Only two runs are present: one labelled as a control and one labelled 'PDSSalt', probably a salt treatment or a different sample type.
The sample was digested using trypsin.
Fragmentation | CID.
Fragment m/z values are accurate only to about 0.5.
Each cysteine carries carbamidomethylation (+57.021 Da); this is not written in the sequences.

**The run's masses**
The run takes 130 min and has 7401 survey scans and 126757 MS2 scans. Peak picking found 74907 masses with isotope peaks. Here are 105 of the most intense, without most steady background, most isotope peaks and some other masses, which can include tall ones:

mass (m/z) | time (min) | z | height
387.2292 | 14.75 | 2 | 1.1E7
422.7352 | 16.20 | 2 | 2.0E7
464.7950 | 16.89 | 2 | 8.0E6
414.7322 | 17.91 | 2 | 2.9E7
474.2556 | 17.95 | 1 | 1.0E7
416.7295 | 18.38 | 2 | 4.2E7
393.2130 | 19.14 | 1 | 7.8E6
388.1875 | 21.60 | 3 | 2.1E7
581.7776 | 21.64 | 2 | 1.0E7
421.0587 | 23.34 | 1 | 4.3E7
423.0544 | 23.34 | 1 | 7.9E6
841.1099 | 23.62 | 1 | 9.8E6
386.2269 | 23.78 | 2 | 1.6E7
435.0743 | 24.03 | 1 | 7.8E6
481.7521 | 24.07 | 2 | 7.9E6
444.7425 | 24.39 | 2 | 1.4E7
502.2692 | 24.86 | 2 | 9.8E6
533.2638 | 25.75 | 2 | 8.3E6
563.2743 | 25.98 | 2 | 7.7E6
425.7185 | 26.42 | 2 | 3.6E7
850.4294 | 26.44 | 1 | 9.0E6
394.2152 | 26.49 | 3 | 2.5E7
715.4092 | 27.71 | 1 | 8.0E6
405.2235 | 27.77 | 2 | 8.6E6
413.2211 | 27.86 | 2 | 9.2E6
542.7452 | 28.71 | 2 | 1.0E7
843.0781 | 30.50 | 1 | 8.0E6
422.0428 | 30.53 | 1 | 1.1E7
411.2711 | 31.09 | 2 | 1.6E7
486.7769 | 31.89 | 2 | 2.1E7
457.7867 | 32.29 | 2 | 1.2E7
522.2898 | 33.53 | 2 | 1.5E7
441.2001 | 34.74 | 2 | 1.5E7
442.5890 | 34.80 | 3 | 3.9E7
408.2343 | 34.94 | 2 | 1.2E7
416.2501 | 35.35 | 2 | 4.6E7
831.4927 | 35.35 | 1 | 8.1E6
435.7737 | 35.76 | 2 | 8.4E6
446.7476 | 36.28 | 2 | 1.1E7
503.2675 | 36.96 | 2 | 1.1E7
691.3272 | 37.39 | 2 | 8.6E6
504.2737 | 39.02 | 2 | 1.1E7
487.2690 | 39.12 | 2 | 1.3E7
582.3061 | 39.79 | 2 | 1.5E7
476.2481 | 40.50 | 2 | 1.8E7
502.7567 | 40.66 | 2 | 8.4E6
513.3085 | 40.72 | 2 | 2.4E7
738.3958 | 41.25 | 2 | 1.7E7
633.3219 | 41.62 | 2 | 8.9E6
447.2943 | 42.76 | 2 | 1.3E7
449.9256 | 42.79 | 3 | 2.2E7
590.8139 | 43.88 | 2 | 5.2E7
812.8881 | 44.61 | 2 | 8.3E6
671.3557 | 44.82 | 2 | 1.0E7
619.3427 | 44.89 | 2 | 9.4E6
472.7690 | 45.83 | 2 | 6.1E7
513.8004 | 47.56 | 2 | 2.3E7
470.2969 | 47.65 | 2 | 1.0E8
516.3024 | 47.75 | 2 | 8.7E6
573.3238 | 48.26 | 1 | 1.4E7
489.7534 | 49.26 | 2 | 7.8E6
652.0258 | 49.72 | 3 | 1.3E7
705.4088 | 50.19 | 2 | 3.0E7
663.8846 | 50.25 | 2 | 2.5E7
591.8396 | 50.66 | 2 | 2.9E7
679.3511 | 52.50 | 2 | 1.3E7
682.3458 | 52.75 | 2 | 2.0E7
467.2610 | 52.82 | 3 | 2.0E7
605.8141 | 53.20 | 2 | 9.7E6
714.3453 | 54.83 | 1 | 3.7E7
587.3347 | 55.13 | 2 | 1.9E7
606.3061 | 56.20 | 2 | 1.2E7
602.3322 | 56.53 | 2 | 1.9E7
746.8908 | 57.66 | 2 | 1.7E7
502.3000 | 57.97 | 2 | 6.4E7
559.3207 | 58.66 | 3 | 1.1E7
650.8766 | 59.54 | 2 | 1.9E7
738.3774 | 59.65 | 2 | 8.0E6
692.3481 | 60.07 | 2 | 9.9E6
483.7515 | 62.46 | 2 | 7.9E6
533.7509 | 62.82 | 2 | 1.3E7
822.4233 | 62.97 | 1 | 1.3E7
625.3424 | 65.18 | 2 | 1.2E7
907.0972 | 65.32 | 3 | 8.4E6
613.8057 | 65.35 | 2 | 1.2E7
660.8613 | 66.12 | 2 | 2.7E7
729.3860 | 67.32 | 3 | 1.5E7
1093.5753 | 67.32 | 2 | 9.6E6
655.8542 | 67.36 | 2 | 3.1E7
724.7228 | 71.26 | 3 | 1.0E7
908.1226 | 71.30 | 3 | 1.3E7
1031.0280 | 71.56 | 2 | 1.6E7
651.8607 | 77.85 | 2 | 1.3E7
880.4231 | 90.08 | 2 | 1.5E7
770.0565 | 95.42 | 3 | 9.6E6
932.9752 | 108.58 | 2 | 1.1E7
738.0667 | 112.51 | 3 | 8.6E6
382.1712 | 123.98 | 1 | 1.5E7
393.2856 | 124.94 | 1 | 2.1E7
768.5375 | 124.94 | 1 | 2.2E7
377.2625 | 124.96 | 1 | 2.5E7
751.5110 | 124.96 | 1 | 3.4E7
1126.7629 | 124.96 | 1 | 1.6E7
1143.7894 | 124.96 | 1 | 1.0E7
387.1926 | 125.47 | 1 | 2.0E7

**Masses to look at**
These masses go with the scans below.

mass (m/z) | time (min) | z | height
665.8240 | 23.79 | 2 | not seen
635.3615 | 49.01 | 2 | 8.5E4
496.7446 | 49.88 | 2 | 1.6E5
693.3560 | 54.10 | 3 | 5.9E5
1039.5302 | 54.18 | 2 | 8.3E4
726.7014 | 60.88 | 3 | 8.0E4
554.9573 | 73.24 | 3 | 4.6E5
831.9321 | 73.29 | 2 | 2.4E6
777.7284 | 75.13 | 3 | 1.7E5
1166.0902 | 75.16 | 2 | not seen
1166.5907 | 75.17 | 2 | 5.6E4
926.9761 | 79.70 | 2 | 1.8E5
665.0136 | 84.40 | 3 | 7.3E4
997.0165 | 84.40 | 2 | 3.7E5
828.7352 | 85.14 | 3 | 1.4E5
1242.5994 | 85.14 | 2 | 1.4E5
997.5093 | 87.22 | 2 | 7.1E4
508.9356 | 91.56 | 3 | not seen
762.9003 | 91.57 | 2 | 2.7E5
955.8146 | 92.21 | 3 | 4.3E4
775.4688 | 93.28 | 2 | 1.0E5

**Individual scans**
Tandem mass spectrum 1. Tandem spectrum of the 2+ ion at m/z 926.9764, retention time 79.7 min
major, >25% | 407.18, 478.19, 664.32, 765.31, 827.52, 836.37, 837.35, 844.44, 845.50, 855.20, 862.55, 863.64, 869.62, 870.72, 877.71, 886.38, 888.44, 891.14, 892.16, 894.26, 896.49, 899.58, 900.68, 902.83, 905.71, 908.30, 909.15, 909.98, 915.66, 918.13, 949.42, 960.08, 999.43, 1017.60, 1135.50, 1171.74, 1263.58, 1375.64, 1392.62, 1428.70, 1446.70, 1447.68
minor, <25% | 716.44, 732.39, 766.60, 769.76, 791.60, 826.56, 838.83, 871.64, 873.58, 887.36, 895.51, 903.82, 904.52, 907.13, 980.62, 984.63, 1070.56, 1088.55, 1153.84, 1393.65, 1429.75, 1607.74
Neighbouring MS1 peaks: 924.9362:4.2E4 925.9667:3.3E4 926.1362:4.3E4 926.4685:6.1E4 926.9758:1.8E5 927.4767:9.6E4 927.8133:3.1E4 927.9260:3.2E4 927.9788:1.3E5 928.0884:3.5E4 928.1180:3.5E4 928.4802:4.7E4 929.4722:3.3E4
Possible sequences:
1. NEYDAANLLGKQEFIK: 50%
Ions assigned: 1446.70 = y13, 407.18 = y3 or b3, 918.13 = precursor-H2O++, 891.14 = b8, 892.16 = b8 M+1, 1447.68 = y13 M+1, 664.32 = y5 or b6, 1171.74 = y10-H2O or b11-H2O

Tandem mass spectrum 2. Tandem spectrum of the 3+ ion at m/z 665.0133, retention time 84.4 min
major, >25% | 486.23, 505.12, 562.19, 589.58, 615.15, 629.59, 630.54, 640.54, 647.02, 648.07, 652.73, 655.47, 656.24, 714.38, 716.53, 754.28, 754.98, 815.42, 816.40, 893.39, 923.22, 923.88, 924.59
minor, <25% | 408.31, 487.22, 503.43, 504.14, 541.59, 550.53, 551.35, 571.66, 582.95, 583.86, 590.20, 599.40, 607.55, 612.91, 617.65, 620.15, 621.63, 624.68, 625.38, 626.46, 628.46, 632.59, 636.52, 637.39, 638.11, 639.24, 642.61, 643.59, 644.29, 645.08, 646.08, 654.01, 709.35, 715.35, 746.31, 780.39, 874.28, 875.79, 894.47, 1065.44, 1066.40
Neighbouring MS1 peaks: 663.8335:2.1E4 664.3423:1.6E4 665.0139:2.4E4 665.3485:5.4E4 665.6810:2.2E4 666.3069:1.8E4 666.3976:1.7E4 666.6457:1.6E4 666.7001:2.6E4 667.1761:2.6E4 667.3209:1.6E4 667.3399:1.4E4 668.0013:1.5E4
Possible sequences:
1. GYNNIFAIGDITDIPEIK: 99%
Ions assigned: 486.23 = y4, 815.42 = y7, 716.53 = y13++, 754.28 = b14++, 640.54 = b12++, 714.38 = y6, 562.19 = b5, 893.39 = b8, 816.40 = y7 M+1, 923.88 = b17++, 607.55 = y11++, 408.31 = y7++, 709.35 = b6, 1065.44 = b10, 487.22 = y4 M+1, 780.39 = b7, 599.40 = y5, 1066.40 = b10 M+1, 715.35 = y6 M+1

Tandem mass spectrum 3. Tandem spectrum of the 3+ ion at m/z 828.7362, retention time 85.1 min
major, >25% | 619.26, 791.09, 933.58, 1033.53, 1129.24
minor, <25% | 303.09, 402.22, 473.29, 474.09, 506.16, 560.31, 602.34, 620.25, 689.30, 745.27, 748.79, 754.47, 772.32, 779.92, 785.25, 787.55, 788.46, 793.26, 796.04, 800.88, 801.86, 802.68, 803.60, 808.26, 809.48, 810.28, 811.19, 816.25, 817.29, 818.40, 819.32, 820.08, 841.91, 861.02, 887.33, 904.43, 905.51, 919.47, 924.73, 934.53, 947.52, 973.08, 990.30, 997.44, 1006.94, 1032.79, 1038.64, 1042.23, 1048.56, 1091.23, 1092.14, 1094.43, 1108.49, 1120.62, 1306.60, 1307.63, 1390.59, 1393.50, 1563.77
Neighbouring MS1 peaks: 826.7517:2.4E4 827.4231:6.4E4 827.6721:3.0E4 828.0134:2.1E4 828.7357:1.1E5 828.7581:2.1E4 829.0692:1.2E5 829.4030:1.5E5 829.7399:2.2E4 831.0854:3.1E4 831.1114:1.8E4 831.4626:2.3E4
Possible sequences:
1. NLYDLPTSPEFLFEEESAVQR: 99%
Ions assigned: 933.58 = y16++, 619.26 = b5, 1129.24 = y19++, 791.09 = y13++, 402.22 = y3, 817.29 = b7, 560.31 = y5, 904.43 = b8, 818.40 = y7, 620.25 = b5 M+1, 947.52 = y8, 473.29 = y4, 997.44 = b17-H2O++, 1042.23 = b18++, 303.09 = y2, 602.34 = b5-NH3, 689.30 = y6, 990.30 = y17++, 506.16 = b4, 1390.59 = b12, 905.51 = b8 M+1, 1038.64 = y18-H2O++, 1006.94 = b17++, 1094.43 = y9, 1563.77 = y13-NH3

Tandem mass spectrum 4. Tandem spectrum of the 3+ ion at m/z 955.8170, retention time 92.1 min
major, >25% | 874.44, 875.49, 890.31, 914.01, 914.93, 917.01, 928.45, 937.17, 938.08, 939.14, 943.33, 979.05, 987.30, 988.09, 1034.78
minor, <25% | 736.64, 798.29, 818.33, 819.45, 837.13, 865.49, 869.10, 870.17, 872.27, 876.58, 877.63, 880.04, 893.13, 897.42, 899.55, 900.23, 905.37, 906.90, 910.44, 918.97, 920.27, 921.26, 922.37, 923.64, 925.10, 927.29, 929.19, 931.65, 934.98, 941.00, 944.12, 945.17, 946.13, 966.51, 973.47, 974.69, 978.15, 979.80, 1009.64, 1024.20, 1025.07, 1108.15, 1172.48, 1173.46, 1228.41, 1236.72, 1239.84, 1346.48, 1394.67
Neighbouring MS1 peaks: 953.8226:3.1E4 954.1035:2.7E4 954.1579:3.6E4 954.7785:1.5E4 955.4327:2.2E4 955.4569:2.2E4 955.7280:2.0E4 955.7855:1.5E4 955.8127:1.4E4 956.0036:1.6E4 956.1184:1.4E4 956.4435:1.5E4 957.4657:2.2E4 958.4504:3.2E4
Possible sequences:
1. YCPNALVNM(ox)ISNPVNSTVPIAAEVFK isolated at M+1: 60%
Ions assigned: 874.44 = y8, 987.30 = b18-H2O++, 875.49 = y8 M+1, 1024.20 = y19++, 736.64 = y14++, 973.47 = y9, 837.13 = y16++, 1236.72 = b23++, 818.33 = b7

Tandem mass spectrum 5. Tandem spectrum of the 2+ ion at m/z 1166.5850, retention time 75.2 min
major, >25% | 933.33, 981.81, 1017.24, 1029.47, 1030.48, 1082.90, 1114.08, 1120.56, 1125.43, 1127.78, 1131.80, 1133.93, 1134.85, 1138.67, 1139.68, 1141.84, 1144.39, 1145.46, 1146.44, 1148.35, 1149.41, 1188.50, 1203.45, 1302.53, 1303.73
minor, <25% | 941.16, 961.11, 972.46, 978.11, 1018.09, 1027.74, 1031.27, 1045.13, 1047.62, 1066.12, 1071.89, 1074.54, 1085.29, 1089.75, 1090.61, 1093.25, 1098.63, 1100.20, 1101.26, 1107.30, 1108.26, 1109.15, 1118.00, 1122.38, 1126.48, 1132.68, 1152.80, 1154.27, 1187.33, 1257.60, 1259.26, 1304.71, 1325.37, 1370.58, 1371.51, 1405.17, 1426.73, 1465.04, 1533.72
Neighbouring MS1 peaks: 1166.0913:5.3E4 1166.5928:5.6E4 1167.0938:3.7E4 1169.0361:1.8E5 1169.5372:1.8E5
Possible sequences:
1. N(deam)AIAPLSMYLLDPQTQSQQGR: 20%
2. NAIAPLSMYLLDPQTQSQQGR isolated at M+1: 10%
Ions assigned (best match): 1144.39 = y10, 1029.47 = y9, 1145.46 = y10 M+1, 981.81 = y17++, 1030.48 = y9 M+1, 1017.24 = y18++, 1303.73 = b12, 1188.50 = b11, 1371.51 = y12 M+1, 1370.58 = y12, 1257.60 = y11, 1109.15 = y20++, 1533.72 = y13, 1304.71 = b12 M+1

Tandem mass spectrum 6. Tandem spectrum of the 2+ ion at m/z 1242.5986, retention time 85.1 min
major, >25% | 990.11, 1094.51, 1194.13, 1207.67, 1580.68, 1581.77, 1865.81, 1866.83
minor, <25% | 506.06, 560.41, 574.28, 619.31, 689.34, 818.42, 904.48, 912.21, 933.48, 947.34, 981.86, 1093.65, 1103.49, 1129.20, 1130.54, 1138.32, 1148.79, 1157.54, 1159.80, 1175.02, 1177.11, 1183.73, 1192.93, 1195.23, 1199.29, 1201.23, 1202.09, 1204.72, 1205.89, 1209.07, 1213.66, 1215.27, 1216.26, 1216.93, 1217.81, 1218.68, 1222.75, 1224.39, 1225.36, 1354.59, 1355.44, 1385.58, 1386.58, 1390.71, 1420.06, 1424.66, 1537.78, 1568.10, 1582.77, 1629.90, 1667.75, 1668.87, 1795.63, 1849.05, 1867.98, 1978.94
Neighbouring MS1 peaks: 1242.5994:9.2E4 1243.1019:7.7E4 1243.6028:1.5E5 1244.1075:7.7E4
Same neutral mass as scan 3, in a different charge state and at about the same time. Shared peaks include that scan's y5, y6, y7, y8, y9, y16++, y17++ and y19++.
Possible sequences:
1. NLYDLPTSPEFLFEEESAVQR: 99%
Ions assigned: 1865.81 = y16, 1866.83 = y16 M+1, 1580.68 = y13, 1207.67 = y10, 1094.51 = y9, 990.11 = y17++, 1581.77 = y13 M+1, 933.48 = y16++, 947.34 = y8, 1978.94 = y17, 1667.75 = y14, 1668.87 = y14 M+1, 1129.20 = y19++, 904.48 = b8, 689.34 = y6, 818.42 = y7, 1390.71 = b12, 1130.54 = b10, 619.31 = b5, 1355.44 = y11 M+1, 1354.59 = y11, 1537.78 = b13, 506.06 = b4, 560.41 = y5

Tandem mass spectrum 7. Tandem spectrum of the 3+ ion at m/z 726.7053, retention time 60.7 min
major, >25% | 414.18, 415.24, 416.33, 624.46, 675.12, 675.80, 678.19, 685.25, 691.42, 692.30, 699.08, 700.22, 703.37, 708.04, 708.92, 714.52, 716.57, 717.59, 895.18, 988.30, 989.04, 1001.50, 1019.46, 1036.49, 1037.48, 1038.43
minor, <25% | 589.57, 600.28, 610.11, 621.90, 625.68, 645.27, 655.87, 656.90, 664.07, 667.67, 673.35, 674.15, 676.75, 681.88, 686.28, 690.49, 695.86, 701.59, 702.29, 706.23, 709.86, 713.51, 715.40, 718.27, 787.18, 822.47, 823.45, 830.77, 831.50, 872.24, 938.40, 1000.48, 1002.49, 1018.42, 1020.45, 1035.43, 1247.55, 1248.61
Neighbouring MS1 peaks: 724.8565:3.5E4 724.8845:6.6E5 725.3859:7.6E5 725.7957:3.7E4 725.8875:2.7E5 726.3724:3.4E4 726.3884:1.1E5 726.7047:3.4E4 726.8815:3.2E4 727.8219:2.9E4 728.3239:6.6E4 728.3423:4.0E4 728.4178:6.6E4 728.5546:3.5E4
Possible sequences:
1. AMGEESGLRPDVISYN(deam)GLIR: 45%
2. AMGEESGLRPDVISYNGLIR isolated at M+1: 15%
A deamidated peptide is hard to tell from a heavier isotope of the unmodified one.
Ions assigned (best match): 988.30 = y18++, 678.19 = b13++, 624.46 = y11++, 823.45 = y7, 702.29 = y12++, 1247.55 = y11, 621.90 = b12++, 1035.43 = y9

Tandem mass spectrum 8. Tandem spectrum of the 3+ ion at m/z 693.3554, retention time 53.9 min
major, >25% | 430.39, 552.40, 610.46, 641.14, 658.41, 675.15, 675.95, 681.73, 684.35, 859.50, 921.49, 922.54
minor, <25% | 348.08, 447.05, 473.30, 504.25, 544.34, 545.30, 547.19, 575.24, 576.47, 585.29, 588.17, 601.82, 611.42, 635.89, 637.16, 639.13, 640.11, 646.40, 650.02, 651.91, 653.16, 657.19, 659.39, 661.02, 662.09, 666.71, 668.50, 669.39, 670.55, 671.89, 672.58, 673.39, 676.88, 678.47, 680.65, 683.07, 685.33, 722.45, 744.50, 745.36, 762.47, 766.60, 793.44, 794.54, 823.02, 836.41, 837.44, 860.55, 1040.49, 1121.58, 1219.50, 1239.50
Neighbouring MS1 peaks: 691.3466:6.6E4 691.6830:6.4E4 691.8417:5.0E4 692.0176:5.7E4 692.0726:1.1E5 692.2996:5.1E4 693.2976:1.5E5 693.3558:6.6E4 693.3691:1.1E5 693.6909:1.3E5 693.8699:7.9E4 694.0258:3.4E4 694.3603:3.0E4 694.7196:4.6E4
Possible sequences:
1. FSAQIKDEEGNPAFAIVNK: 90%
Ions assigned: 675.15 = b6, 859.50 = y8, 430.39 = y8++, 658.41 = b6-NH3 or b12++, 610.46 = b11++, 860.55 = y8 M+1, 744.50 = y7-H2O, 544.34 = y5, 1219.50 = b11, 766.60 = y14++, 673.39 = y6-H2O, 745.36 = y7-H2O M+1, 473.30 = y4, 547.19 = b5, 823.02 = y15++, 762.47 = y7

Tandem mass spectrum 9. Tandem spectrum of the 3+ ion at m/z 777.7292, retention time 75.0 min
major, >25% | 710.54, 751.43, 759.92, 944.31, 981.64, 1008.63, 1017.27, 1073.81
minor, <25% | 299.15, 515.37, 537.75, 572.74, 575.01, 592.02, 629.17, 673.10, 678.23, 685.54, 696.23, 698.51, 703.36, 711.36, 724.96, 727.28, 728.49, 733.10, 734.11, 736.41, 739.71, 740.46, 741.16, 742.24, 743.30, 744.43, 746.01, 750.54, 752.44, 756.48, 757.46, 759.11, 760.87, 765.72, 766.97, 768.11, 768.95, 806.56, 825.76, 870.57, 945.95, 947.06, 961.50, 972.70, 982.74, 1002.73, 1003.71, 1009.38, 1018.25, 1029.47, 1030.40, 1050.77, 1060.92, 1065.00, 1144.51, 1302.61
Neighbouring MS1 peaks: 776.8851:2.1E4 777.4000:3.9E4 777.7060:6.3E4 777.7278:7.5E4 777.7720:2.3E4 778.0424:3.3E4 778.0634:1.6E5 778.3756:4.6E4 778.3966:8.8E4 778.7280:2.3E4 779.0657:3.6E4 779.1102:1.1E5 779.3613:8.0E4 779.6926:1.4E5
Possible sequences:
1. NAIAPLSMYLLDPQTQSQQGR: 99%
Ions assigned: 1017.27 = y18++, 1073.81 = y19++, 981.64 = y17++, 944.31 = b9-NH3, 515.37 = y9++, 1029.47 = y9, 1144.51 = y10, 572.74 = y10++, 299.15 = b3, 1302.61 = b12, 1050.77 = b19++, 703.36 = y6, 1030.40 = y9 M+1, 961.50 = b9, 537.75 = b10++, 629.17 = y11++

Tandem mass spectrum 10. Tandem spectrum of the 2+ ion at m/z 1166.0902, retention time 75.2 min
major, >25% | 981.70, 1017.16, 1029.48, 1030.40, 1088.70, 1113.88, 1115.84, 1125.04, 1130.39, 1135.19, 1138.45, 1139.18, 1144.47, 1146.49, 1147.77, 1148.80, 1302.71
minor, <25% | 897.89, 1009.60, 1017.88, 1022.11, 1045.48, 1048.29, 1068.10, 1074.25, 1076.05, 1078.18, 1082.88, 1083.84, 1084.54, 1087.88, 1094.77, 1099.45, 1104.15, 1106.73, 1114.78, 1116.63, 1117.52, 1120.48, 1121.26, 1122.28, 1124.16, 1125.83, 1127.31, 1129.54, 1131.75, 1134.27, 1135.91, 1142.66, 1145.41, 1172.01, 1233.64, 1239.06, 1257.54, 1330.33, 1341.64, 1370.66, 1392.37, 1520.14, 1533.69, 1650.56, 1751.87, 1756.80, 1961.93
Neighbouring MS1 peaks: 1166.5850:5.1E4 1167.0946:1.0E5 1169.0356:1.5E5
The same neutral mass as scan 9, at another charge and at about the same time. Shared peaks include scan 9's b12, y9, y10, y17++ and y18++.
Possible sequences:
1. NAIAPLSMYLLDPQTQSQQGR: 90%
Ions assigned: 1029.48 = y9, 1144.47 = y10, 981.70 = y17++, 1030.40 = y9 M+1, 1017.16 = y18++, 1302.71 = b12, 1145.41 = y10 M+1, 1533.69 = y13, 1370.66 = y12, 1961.93 = y17, 1257.54 = y11, 1756.80 = b16, 1751.87 = y15

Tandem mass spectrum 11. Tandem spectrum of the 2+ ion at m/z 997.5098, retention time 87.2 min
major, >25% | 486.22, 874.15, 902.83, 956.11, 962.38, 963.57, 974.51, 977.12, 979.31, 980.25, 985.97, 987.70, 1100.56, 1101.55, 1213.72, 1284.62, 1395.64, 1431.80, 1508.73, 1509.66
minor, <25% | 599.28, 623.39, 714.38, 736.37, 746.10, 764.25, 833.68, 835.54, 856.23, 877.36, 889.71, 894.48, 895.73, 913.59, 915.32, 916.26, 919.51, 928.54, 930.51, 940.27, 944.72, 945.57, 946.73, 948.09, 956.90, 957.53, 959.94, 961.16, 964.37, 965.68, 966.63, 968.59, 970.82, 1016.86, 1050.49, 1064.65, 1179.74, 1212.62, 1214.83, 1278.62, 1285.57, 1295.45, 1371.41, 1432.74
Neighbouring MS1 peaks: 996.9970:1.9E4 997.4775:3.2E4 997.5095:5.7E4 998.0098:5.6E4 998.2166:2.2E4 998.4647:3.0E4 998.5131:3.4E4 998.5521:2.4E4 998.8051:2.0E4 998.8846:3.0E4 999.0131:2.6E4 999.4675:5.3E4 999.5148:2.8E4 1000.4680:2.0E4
Possible sequences:
1. GYN(deam)NIFAIGDITDIPEIK: 50%
2. GYNN(deam)IFAIGDITDIPEIK: 45%
The doubt is over which residue is modified.
Ions assigned (best match): 1100.56 = y10, 1508.73 = b14, 486.22 = y4, 1213.72 = y11, 1101.55 = y10 M+1, 1284.62 = y12, 1431.80 = y13, 1509.66 = b14 M+1, 1395.64 = b13, 928.54 = y8, 1214.83 = y11 M+1, 877.36 = b8-NH3, 1285.57 = y12 M+1, 894.48 = b8, 764.25 = b7-NH3, 1432.74 = y13 M+1, 714.38 = y6, 599.28 = y5

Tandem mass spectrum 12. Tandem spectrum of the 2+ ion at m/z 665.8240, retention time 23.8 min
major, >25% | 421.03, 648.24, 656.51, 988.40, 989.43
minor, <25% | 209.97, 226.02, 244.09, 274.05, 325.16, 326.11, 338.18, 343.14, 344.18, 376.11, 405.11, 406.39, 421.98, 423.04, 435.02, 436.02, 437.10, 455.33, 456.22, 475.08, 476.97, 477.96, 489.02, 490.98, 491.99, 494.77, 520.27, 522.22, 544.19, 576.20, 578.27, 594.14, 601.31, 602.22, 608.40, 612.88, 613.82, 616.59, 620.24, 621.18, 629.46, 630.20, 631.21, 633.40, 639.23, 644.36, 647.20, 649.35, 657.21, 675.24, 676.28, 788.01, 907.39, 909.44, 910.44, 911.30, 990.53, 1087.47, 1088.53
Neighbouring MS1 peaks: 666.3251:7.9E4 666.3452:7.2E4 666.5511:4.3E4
Possible sequences:
1. DKVPTDGSPMQR: 90%
Ions assigned: 988.40 = y9, 989.43 = y9 M+1, 343.14 = b3, 608.40 = y11++, 675.24 = y6, 494.77 = y9++, 325.16 = b3-H2O, 544.19 = y10++, 244.09 = b2, 1087.47 = y10, 601.31 = y5-NH3, 226.02 = b2-H2O, 676.28 = y6 M+1, 1088.53 = y10 M+1, 602.22 = y5-NH3 M+1, 338.18 = y6++, 639.23 = b6-NH3

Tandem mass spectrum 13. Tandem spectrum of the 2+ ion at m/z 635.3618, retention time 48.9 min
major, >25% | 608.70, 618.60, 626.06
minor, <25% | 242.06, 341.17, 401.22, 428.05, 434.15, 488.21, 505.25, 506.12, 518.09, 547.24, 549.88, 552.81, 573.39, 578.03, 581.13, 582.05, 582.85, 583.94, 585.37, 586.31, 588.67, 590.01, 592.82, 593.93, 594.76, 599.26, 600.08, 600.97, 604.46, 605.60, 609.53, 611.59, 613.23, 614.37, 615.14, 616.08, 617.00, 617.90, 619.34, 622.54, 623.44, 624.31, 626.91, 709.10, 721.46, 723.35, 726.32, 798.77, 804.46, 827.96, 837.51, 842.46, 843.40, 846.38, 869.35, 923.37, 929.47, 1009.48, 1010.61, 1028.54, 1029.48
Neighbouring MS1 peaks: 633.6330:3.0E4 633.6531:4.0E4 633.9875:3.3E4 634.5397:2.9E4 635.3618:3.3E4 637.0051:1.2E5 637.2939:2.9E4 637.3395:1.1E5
Possible sequences:
1. LQVSPVVISN(deam)GR: 90%
Ions assigned: 626.06 = precursor-H2O++, 929.47 = y9, 1028.54 = y10, 842.46 = y8, 242.06 = b2, 434.15 = y4, 547.24 = y5, 1029.48 = y10 M+1, 341.17 = b3, 843.40 = y8 M+1, 723.35 = b7

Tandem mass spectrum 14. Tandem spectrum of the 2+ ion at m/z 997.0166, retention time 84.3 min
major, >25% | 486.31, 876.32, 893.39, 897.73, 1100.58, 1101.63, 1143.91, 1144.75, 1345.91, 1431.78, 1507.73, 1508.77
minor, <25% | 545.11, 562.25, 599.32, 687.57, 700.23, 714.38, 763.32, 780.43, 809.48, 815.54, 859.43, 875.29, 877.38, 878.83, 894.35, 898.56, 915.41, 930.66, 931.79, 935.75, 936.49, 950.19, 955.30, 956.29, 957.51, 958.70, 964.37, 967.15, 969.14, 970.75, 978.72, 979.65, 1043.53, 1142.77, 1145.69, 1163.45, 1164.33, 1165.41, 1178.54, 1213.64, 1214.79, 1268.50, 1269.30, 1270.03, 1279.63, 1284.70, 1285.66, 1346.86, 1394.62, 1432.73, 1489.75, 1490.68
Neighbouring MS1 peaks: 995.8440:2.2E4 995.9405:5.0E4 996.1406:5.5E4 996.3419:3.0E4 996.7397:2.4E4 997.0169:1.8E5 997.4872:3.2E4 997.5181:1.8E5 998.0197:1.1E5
The same neutral mass as scan 2, at another charge and at about the same time. Shared peaks include that scan's b5, b7, b8, y4, y5, y6 and y7.
Possible sequences:
1. GYNNIFAIGDITDIPEIK: 99%
Ions assigned: 1100.58 = y10, 1507.73 = b14, 486.31 = y4, 1431.78 = y13, 876.32 = b8-NH3, 1101.63 = y10 M+1, 893.39 = b8, 1508.77 = b14 M+1, 1284.70 = y12, 1213.64 = y11, 1490.68 = b14-NH3, 1432.73 = y13 M+1, 815.54 = y7, 1043.53 = y9, 1489.75 = b14-H2O, 599.32 = y5, 877.38 = b8-NH3 M+1, 780.43 = b7, 763.32 = b7-NH3, 1394.62 = b13, 1285.66 = y12 M+1, 714.38 = y6, 894.35 = b8 M+1, 1178.54 = b11, 1279.63 = b12, 1214.79 = y11 M+1, 562.25 = b5

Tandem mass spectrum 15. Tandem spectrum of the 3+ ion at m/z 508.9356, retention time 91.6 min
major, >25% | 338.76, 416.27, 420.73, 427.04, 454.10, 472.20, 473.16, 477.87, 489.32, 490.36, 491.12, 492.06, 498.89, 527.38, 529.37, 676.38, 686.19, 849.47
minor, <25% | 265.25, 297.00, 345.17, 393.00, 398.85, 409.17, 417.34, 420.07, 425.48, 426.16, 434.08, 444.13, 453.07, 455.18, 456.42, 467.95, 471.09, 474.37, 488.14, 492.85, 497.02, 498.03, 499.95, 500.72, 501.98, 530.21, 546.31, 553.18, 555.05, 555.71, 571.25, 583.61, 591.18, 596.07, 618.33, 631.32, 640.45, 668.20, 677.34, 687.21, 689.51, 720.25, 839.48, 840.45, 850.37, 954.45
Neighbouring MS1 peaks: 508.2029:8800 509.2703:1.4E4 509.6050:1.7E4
Possible sequences:
1. ENDIVDYFIAVVK: 99%
Ions assigned: 527.38 = y9++, 529.37 = y5, 676.38 = y6, 416.27 = y4, 686.19 = b6, 338.76 = y6++, 420.73 = y7++, 477.87 = y8++, 498.89 = b8++, 472.20 = b4, 530.21 = y5 M+1, 345.17 = y3, 571.25 = b5, 687.21 = b6 M+1, 677.34 = y6 M+1, 640.45 = b11++, 417.34 = y4 M+1, 839.48 = y7, 954.45 = y8

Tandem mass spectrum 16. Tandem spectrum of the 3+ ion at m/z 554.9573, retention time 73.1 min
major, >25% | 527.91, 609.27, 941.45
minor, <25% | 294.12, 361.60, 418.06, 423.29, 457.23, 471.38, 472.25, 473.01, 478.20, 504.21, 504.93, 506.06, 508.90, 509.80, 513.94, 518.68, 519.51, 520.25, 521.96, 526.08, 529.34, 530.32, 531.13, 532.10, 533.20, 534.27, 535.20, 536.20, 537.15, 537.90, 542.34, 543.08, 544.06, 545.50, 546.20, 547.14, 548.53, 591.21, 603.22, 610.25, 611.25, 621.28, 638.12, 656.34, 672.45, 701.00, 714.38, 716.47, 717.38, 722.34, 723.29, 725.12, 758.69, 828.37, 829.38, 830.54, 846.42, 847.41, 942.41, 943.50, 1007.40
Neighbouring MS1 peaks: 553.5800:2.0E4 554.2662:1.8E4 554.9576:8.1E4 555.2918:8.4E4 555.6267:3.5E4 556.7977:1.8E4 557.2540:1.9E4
Possible sequences:
1. ISQEVVGDLLGEEFK: 99%
Ions assigned: 527.91 = b10++, 609.27 = y5, 941.45 = b9, 471.38 = b9++, 722.34 = y6, 610.25 = y5 M+1, 942.41 = b9 M+1, 656.34 = b6, 723.29 = y6 M+1, 828.37 = b8, 534.27 = y4-H2O, 504.21 = y9++, 1007.40 = y9, 294.12 = y2, 591.21 = y5-H2O, 423.29 = y3

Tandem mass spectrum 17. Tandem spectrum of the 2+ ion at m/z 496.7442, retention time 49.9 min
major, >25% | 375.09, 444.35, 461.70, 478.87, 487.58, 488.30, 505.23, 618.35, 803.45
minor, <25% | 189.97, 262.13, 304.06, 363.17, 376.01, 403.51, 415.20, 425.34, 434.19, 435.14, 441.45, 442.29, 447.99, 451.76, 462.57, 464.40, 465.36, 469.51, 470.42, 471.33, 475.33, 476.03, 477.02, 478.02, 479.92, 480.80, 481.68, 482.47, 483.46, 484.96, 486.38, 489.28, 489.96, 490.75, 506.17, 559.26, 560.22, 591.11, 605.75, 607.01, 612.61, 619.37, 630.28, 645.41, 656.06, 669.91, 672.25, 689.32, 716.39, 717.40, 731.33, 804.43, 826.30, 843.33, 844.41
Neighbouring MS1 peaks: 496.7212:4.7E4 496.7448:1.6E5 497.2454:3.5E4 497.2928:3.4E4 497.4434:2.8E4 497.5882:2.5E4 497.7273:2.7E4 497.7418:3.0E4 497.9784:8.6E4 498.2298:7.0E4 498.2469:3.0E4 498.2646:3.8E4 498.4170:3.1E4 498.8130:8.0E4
Possible sequences:
1. (ac)-M(ox)NALAATSR: 99%
Ions assigned: 487.58 = precursor-H2O++, 618.35 = y6, 375.09 = b3, 505.23 = y5, 803.45 = y8, 434.19 = y4, 630.28 = b6, 559.26 = b5, 363.17 = y3, 731.33 = b7, 262.13 = y2, 804.43 = y8 M+1, 376.01 = b3 M+1, 189.97 = b1, 506.17 = y5 M+1, 619.37 = y6 M+1, 304.06 = b2, 560.22 = b5 M+1, 689.32 = y7, 435.14 = y4 M+1

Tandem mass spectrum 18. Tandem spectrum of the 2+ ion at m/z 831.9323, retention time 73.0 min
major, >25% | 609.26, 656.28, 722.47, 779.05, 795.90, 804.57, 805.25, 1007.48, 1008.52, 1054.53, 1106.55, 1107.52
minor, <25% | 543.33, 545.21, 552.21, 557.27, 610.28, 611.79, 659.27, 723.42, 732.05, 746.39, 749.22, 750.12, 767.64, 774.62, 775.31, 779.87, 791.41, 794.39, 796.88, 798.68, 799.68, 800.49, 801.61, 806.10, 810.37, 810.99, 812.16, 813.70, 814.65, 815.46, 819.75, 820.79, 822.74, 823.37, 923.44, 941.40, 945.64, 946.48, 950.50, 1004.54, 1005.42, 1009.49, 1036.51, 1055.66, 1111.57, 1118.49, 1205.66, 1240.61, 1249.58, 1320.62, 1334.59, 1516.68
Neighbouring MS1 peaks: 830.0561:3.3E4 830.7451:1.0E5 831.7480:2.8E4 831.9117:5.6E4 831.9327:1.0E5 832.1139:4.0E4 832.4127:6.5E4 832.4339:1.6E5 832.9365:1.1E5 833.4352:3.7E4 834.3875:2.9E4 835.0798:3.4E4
The same neutral mass as scan 16, at another charge and at about the same time. Recurring here: that scan's b6, b9, y5, y6 and y9.
Possible sequences:
1. ISQEVVGDLLGEEFK: 99%
Ions assigned: 1007.48 = y9, 1106.55 = y10, 609.26 = y5, 1054.53 = b10, 1008.52 = y9 M+1, 656.28 = b6, 1107.52 = y10 M+1, 722.47 = y6, 950.50 = y8, 557.27 = b5, 1205.66 = y11, 732.05 = y13++, 941.40 = b9, 552.21 = y4, 723.42 = y6 M+1, 610.28 = y5 M+1, 1240.61 = b12, 1055.66 = b10 M+1, 1111.57 = b11, 1516.68 = b14, 1334.59 = y12, 810.37 = b8-H2O, 1036.51 = b10-H2O, 923.44 = b9-H2O

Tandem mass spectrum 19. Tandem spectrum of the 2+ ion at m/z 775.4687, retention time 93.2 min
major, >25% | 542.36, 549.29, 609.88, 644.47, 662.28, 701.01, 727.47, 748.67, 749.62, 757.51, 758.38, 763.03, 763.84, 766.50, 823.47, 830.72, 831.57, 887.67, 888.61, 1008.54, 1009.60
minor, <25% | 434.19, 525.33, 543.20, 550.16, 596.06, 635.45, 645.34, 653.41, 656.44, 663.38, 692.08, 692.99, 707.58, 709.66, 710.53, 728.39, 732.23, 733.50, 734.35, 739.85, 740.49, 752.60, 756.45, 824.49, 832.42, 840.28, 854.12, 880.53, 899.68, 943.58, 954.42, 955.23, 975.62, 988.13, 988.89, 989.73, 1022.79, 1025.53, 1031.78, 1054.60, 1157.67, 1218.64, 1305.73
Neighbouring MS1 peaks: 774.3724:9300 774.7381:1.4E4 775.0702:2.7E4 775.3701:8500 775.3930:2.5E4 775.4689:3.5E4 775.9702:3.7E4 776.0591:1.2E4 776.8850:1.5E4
Possible sequences:
1. VAILGAAGGIGQPLSLL: 99%
Ions assigned: 1008.54 = b12, 542.36 = y5, 727.47 = y7, 823.47 = b10, 1009.60 = b12 M+1, 766.50 = precursor-H2O++, 954.42 = y10, 824.49 = b10 M+1, 1305.73 = b15, 1218.64 = b14, 543.20 = y5 M+1, 653.41 = b8, 635.45 = b8-H2O, 728.39 = y7 M+1, 955.23 = y10 M+1, 880.53 = b11, 525.33 = b6, 1025.53 = y11

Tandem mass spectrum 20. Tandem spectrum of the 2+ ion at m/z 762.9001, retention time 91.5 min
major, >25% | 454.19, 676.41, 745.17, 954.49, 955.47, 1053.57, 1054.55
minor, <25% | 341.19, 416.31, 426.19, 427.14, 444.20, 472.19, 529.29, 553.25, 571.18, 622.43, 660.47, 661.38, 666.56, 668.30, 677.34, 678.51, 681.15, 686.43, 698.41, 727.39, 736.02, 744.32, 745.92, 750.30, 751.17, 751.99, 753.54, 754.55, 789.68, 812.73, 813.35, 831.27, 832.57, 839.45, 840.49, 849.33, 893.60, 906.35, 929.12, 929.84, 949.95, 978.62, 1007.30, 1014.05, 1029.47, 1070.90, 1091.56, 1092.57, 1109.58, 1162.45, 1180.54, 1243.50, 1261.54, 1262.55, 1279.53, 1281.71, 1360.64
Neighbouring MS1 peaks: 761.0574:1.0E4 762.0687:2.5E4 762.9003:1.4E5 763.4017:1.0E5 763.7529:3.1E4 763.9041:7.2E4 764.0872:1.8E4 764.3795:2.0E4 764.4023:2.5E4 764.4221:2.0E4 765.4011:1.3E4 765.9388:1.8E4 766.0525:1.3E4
Same neutral mass as scan 15, at another charge and at about the same time. Recurring here: scan 15's b4, b5, y4, y5, y6, y7 and y8.
Possible sequences:
1. ENDIVDYFIAVVK: 99%
Ions assigned: 1053.57 = y9, 954.49 = y8, 1054.55 = y9 M+1, 676.41 = y6, 955.47 = y8 M+1, 454.19 = b4-H2O, 553.25 = b5-H2O, 839.45 = y7, 668.30 = b6-H2O, 416.31 = y4, 571.18 = b5, 529.29 = y5, 831.27 = b7-H2O, 1261.54 = b11-H2O, 840.49 = y7 M+1, 1091.56 = b9-H2O, 1162.45 = b10-H2O, 1281.71 = y11, 472.19 = b4, 677.34 = y6 M+1, 1180.54 = b10, 1109.58 = b9, 1279.53 = b11, 1360.64 = b12-H2O, 698.41 = y12++, 849.33 = b7, 444.20 = a4

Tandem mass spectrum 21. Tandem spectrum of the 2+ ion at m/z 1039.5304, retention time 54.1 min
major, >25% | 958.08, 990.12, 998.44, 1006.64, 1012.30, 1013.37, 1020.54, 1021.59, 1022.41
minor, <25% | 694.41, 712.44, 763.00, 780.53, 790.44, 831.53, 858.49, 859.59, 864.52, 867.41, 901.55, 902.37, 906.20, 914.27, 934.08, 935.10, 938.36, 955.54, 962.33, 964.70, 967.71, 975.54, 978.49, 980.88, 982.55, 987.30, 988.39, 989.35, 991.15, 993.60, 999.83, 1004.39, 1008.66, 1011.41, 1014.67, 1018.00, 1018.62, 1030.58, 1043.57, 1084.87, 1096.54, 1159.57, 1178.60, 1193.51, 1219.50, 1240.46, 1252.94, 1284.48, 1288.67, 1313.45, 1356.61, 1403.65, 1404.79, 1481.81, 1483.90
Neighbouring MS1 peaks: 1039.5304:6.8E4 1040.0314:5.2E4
Possible sequences:
1. FSAQIKDEEGNPAFAIVNK: 90%
Ions assigned: 1403.65 = y13, 1288.67 = y12, 1404.79 = y13 M+1, 902.37 = b8-NH3, 1219.50 = b11, 1159.57 = y11, 790.44 = b7, 901.55 = b8-H2O

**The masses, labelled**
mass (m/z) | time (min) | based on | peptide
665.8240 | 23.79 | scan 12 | DKVPTDGSPMQR
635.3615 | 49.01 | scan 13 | LQVSPVVISN(deam)GR
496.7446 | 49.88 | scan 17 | (ac)-M(ox)NALAATSR
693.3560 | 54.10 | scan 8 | FSAQIKDEEGNPAFAIVNK
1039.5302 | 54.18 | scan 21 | FSAQIKDEEGNPAFAIVNK
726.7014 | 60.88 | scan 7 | AMGEESGLRPDVISYN(deam)GLIR (only a guess)
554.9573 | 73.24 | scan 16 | ISQEVVGDLLGEEFK
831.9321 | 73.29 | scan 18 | ISQEVVGDLLGEEFK
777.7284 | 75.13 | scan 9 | NAIAPLSMYLLDPQTQSQQGR
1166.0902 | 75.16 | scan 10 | NAIAPLSMYLLDPQTQSQQGR
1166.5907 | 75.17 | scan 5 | N(deam)AIAPLSMYLLDPQTQSQQGR (only a guess)
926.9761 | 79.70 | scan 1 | NEYDAANLLGKQEFIK (uncertain)
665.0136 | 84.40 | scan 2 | GYNNIFAIGDITDIPEIK
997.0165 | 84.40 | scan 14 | GYNNIFAIGDITDIPEIK
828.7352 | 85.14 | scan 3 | NLYDLPTSPEFLFEEESAVQR
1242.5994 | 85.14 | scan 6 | NLYDLPTSPEFLFEEESAVQR
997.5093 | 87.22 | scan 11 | GYN(deam)NIFAIGDITDIPEIK (site uncertain)
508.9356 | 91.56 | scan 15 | ENDIVDYFIAVVK
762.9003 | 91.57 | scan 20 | ENDIVDYFIAVVK
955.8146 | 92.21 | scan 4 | YCPNALVNM(ox)ISNPVNSTVPIAAEVFK isolated at M+1 (uncertain)
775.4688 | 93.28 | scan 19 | VAILGAAGGIGQPLSLL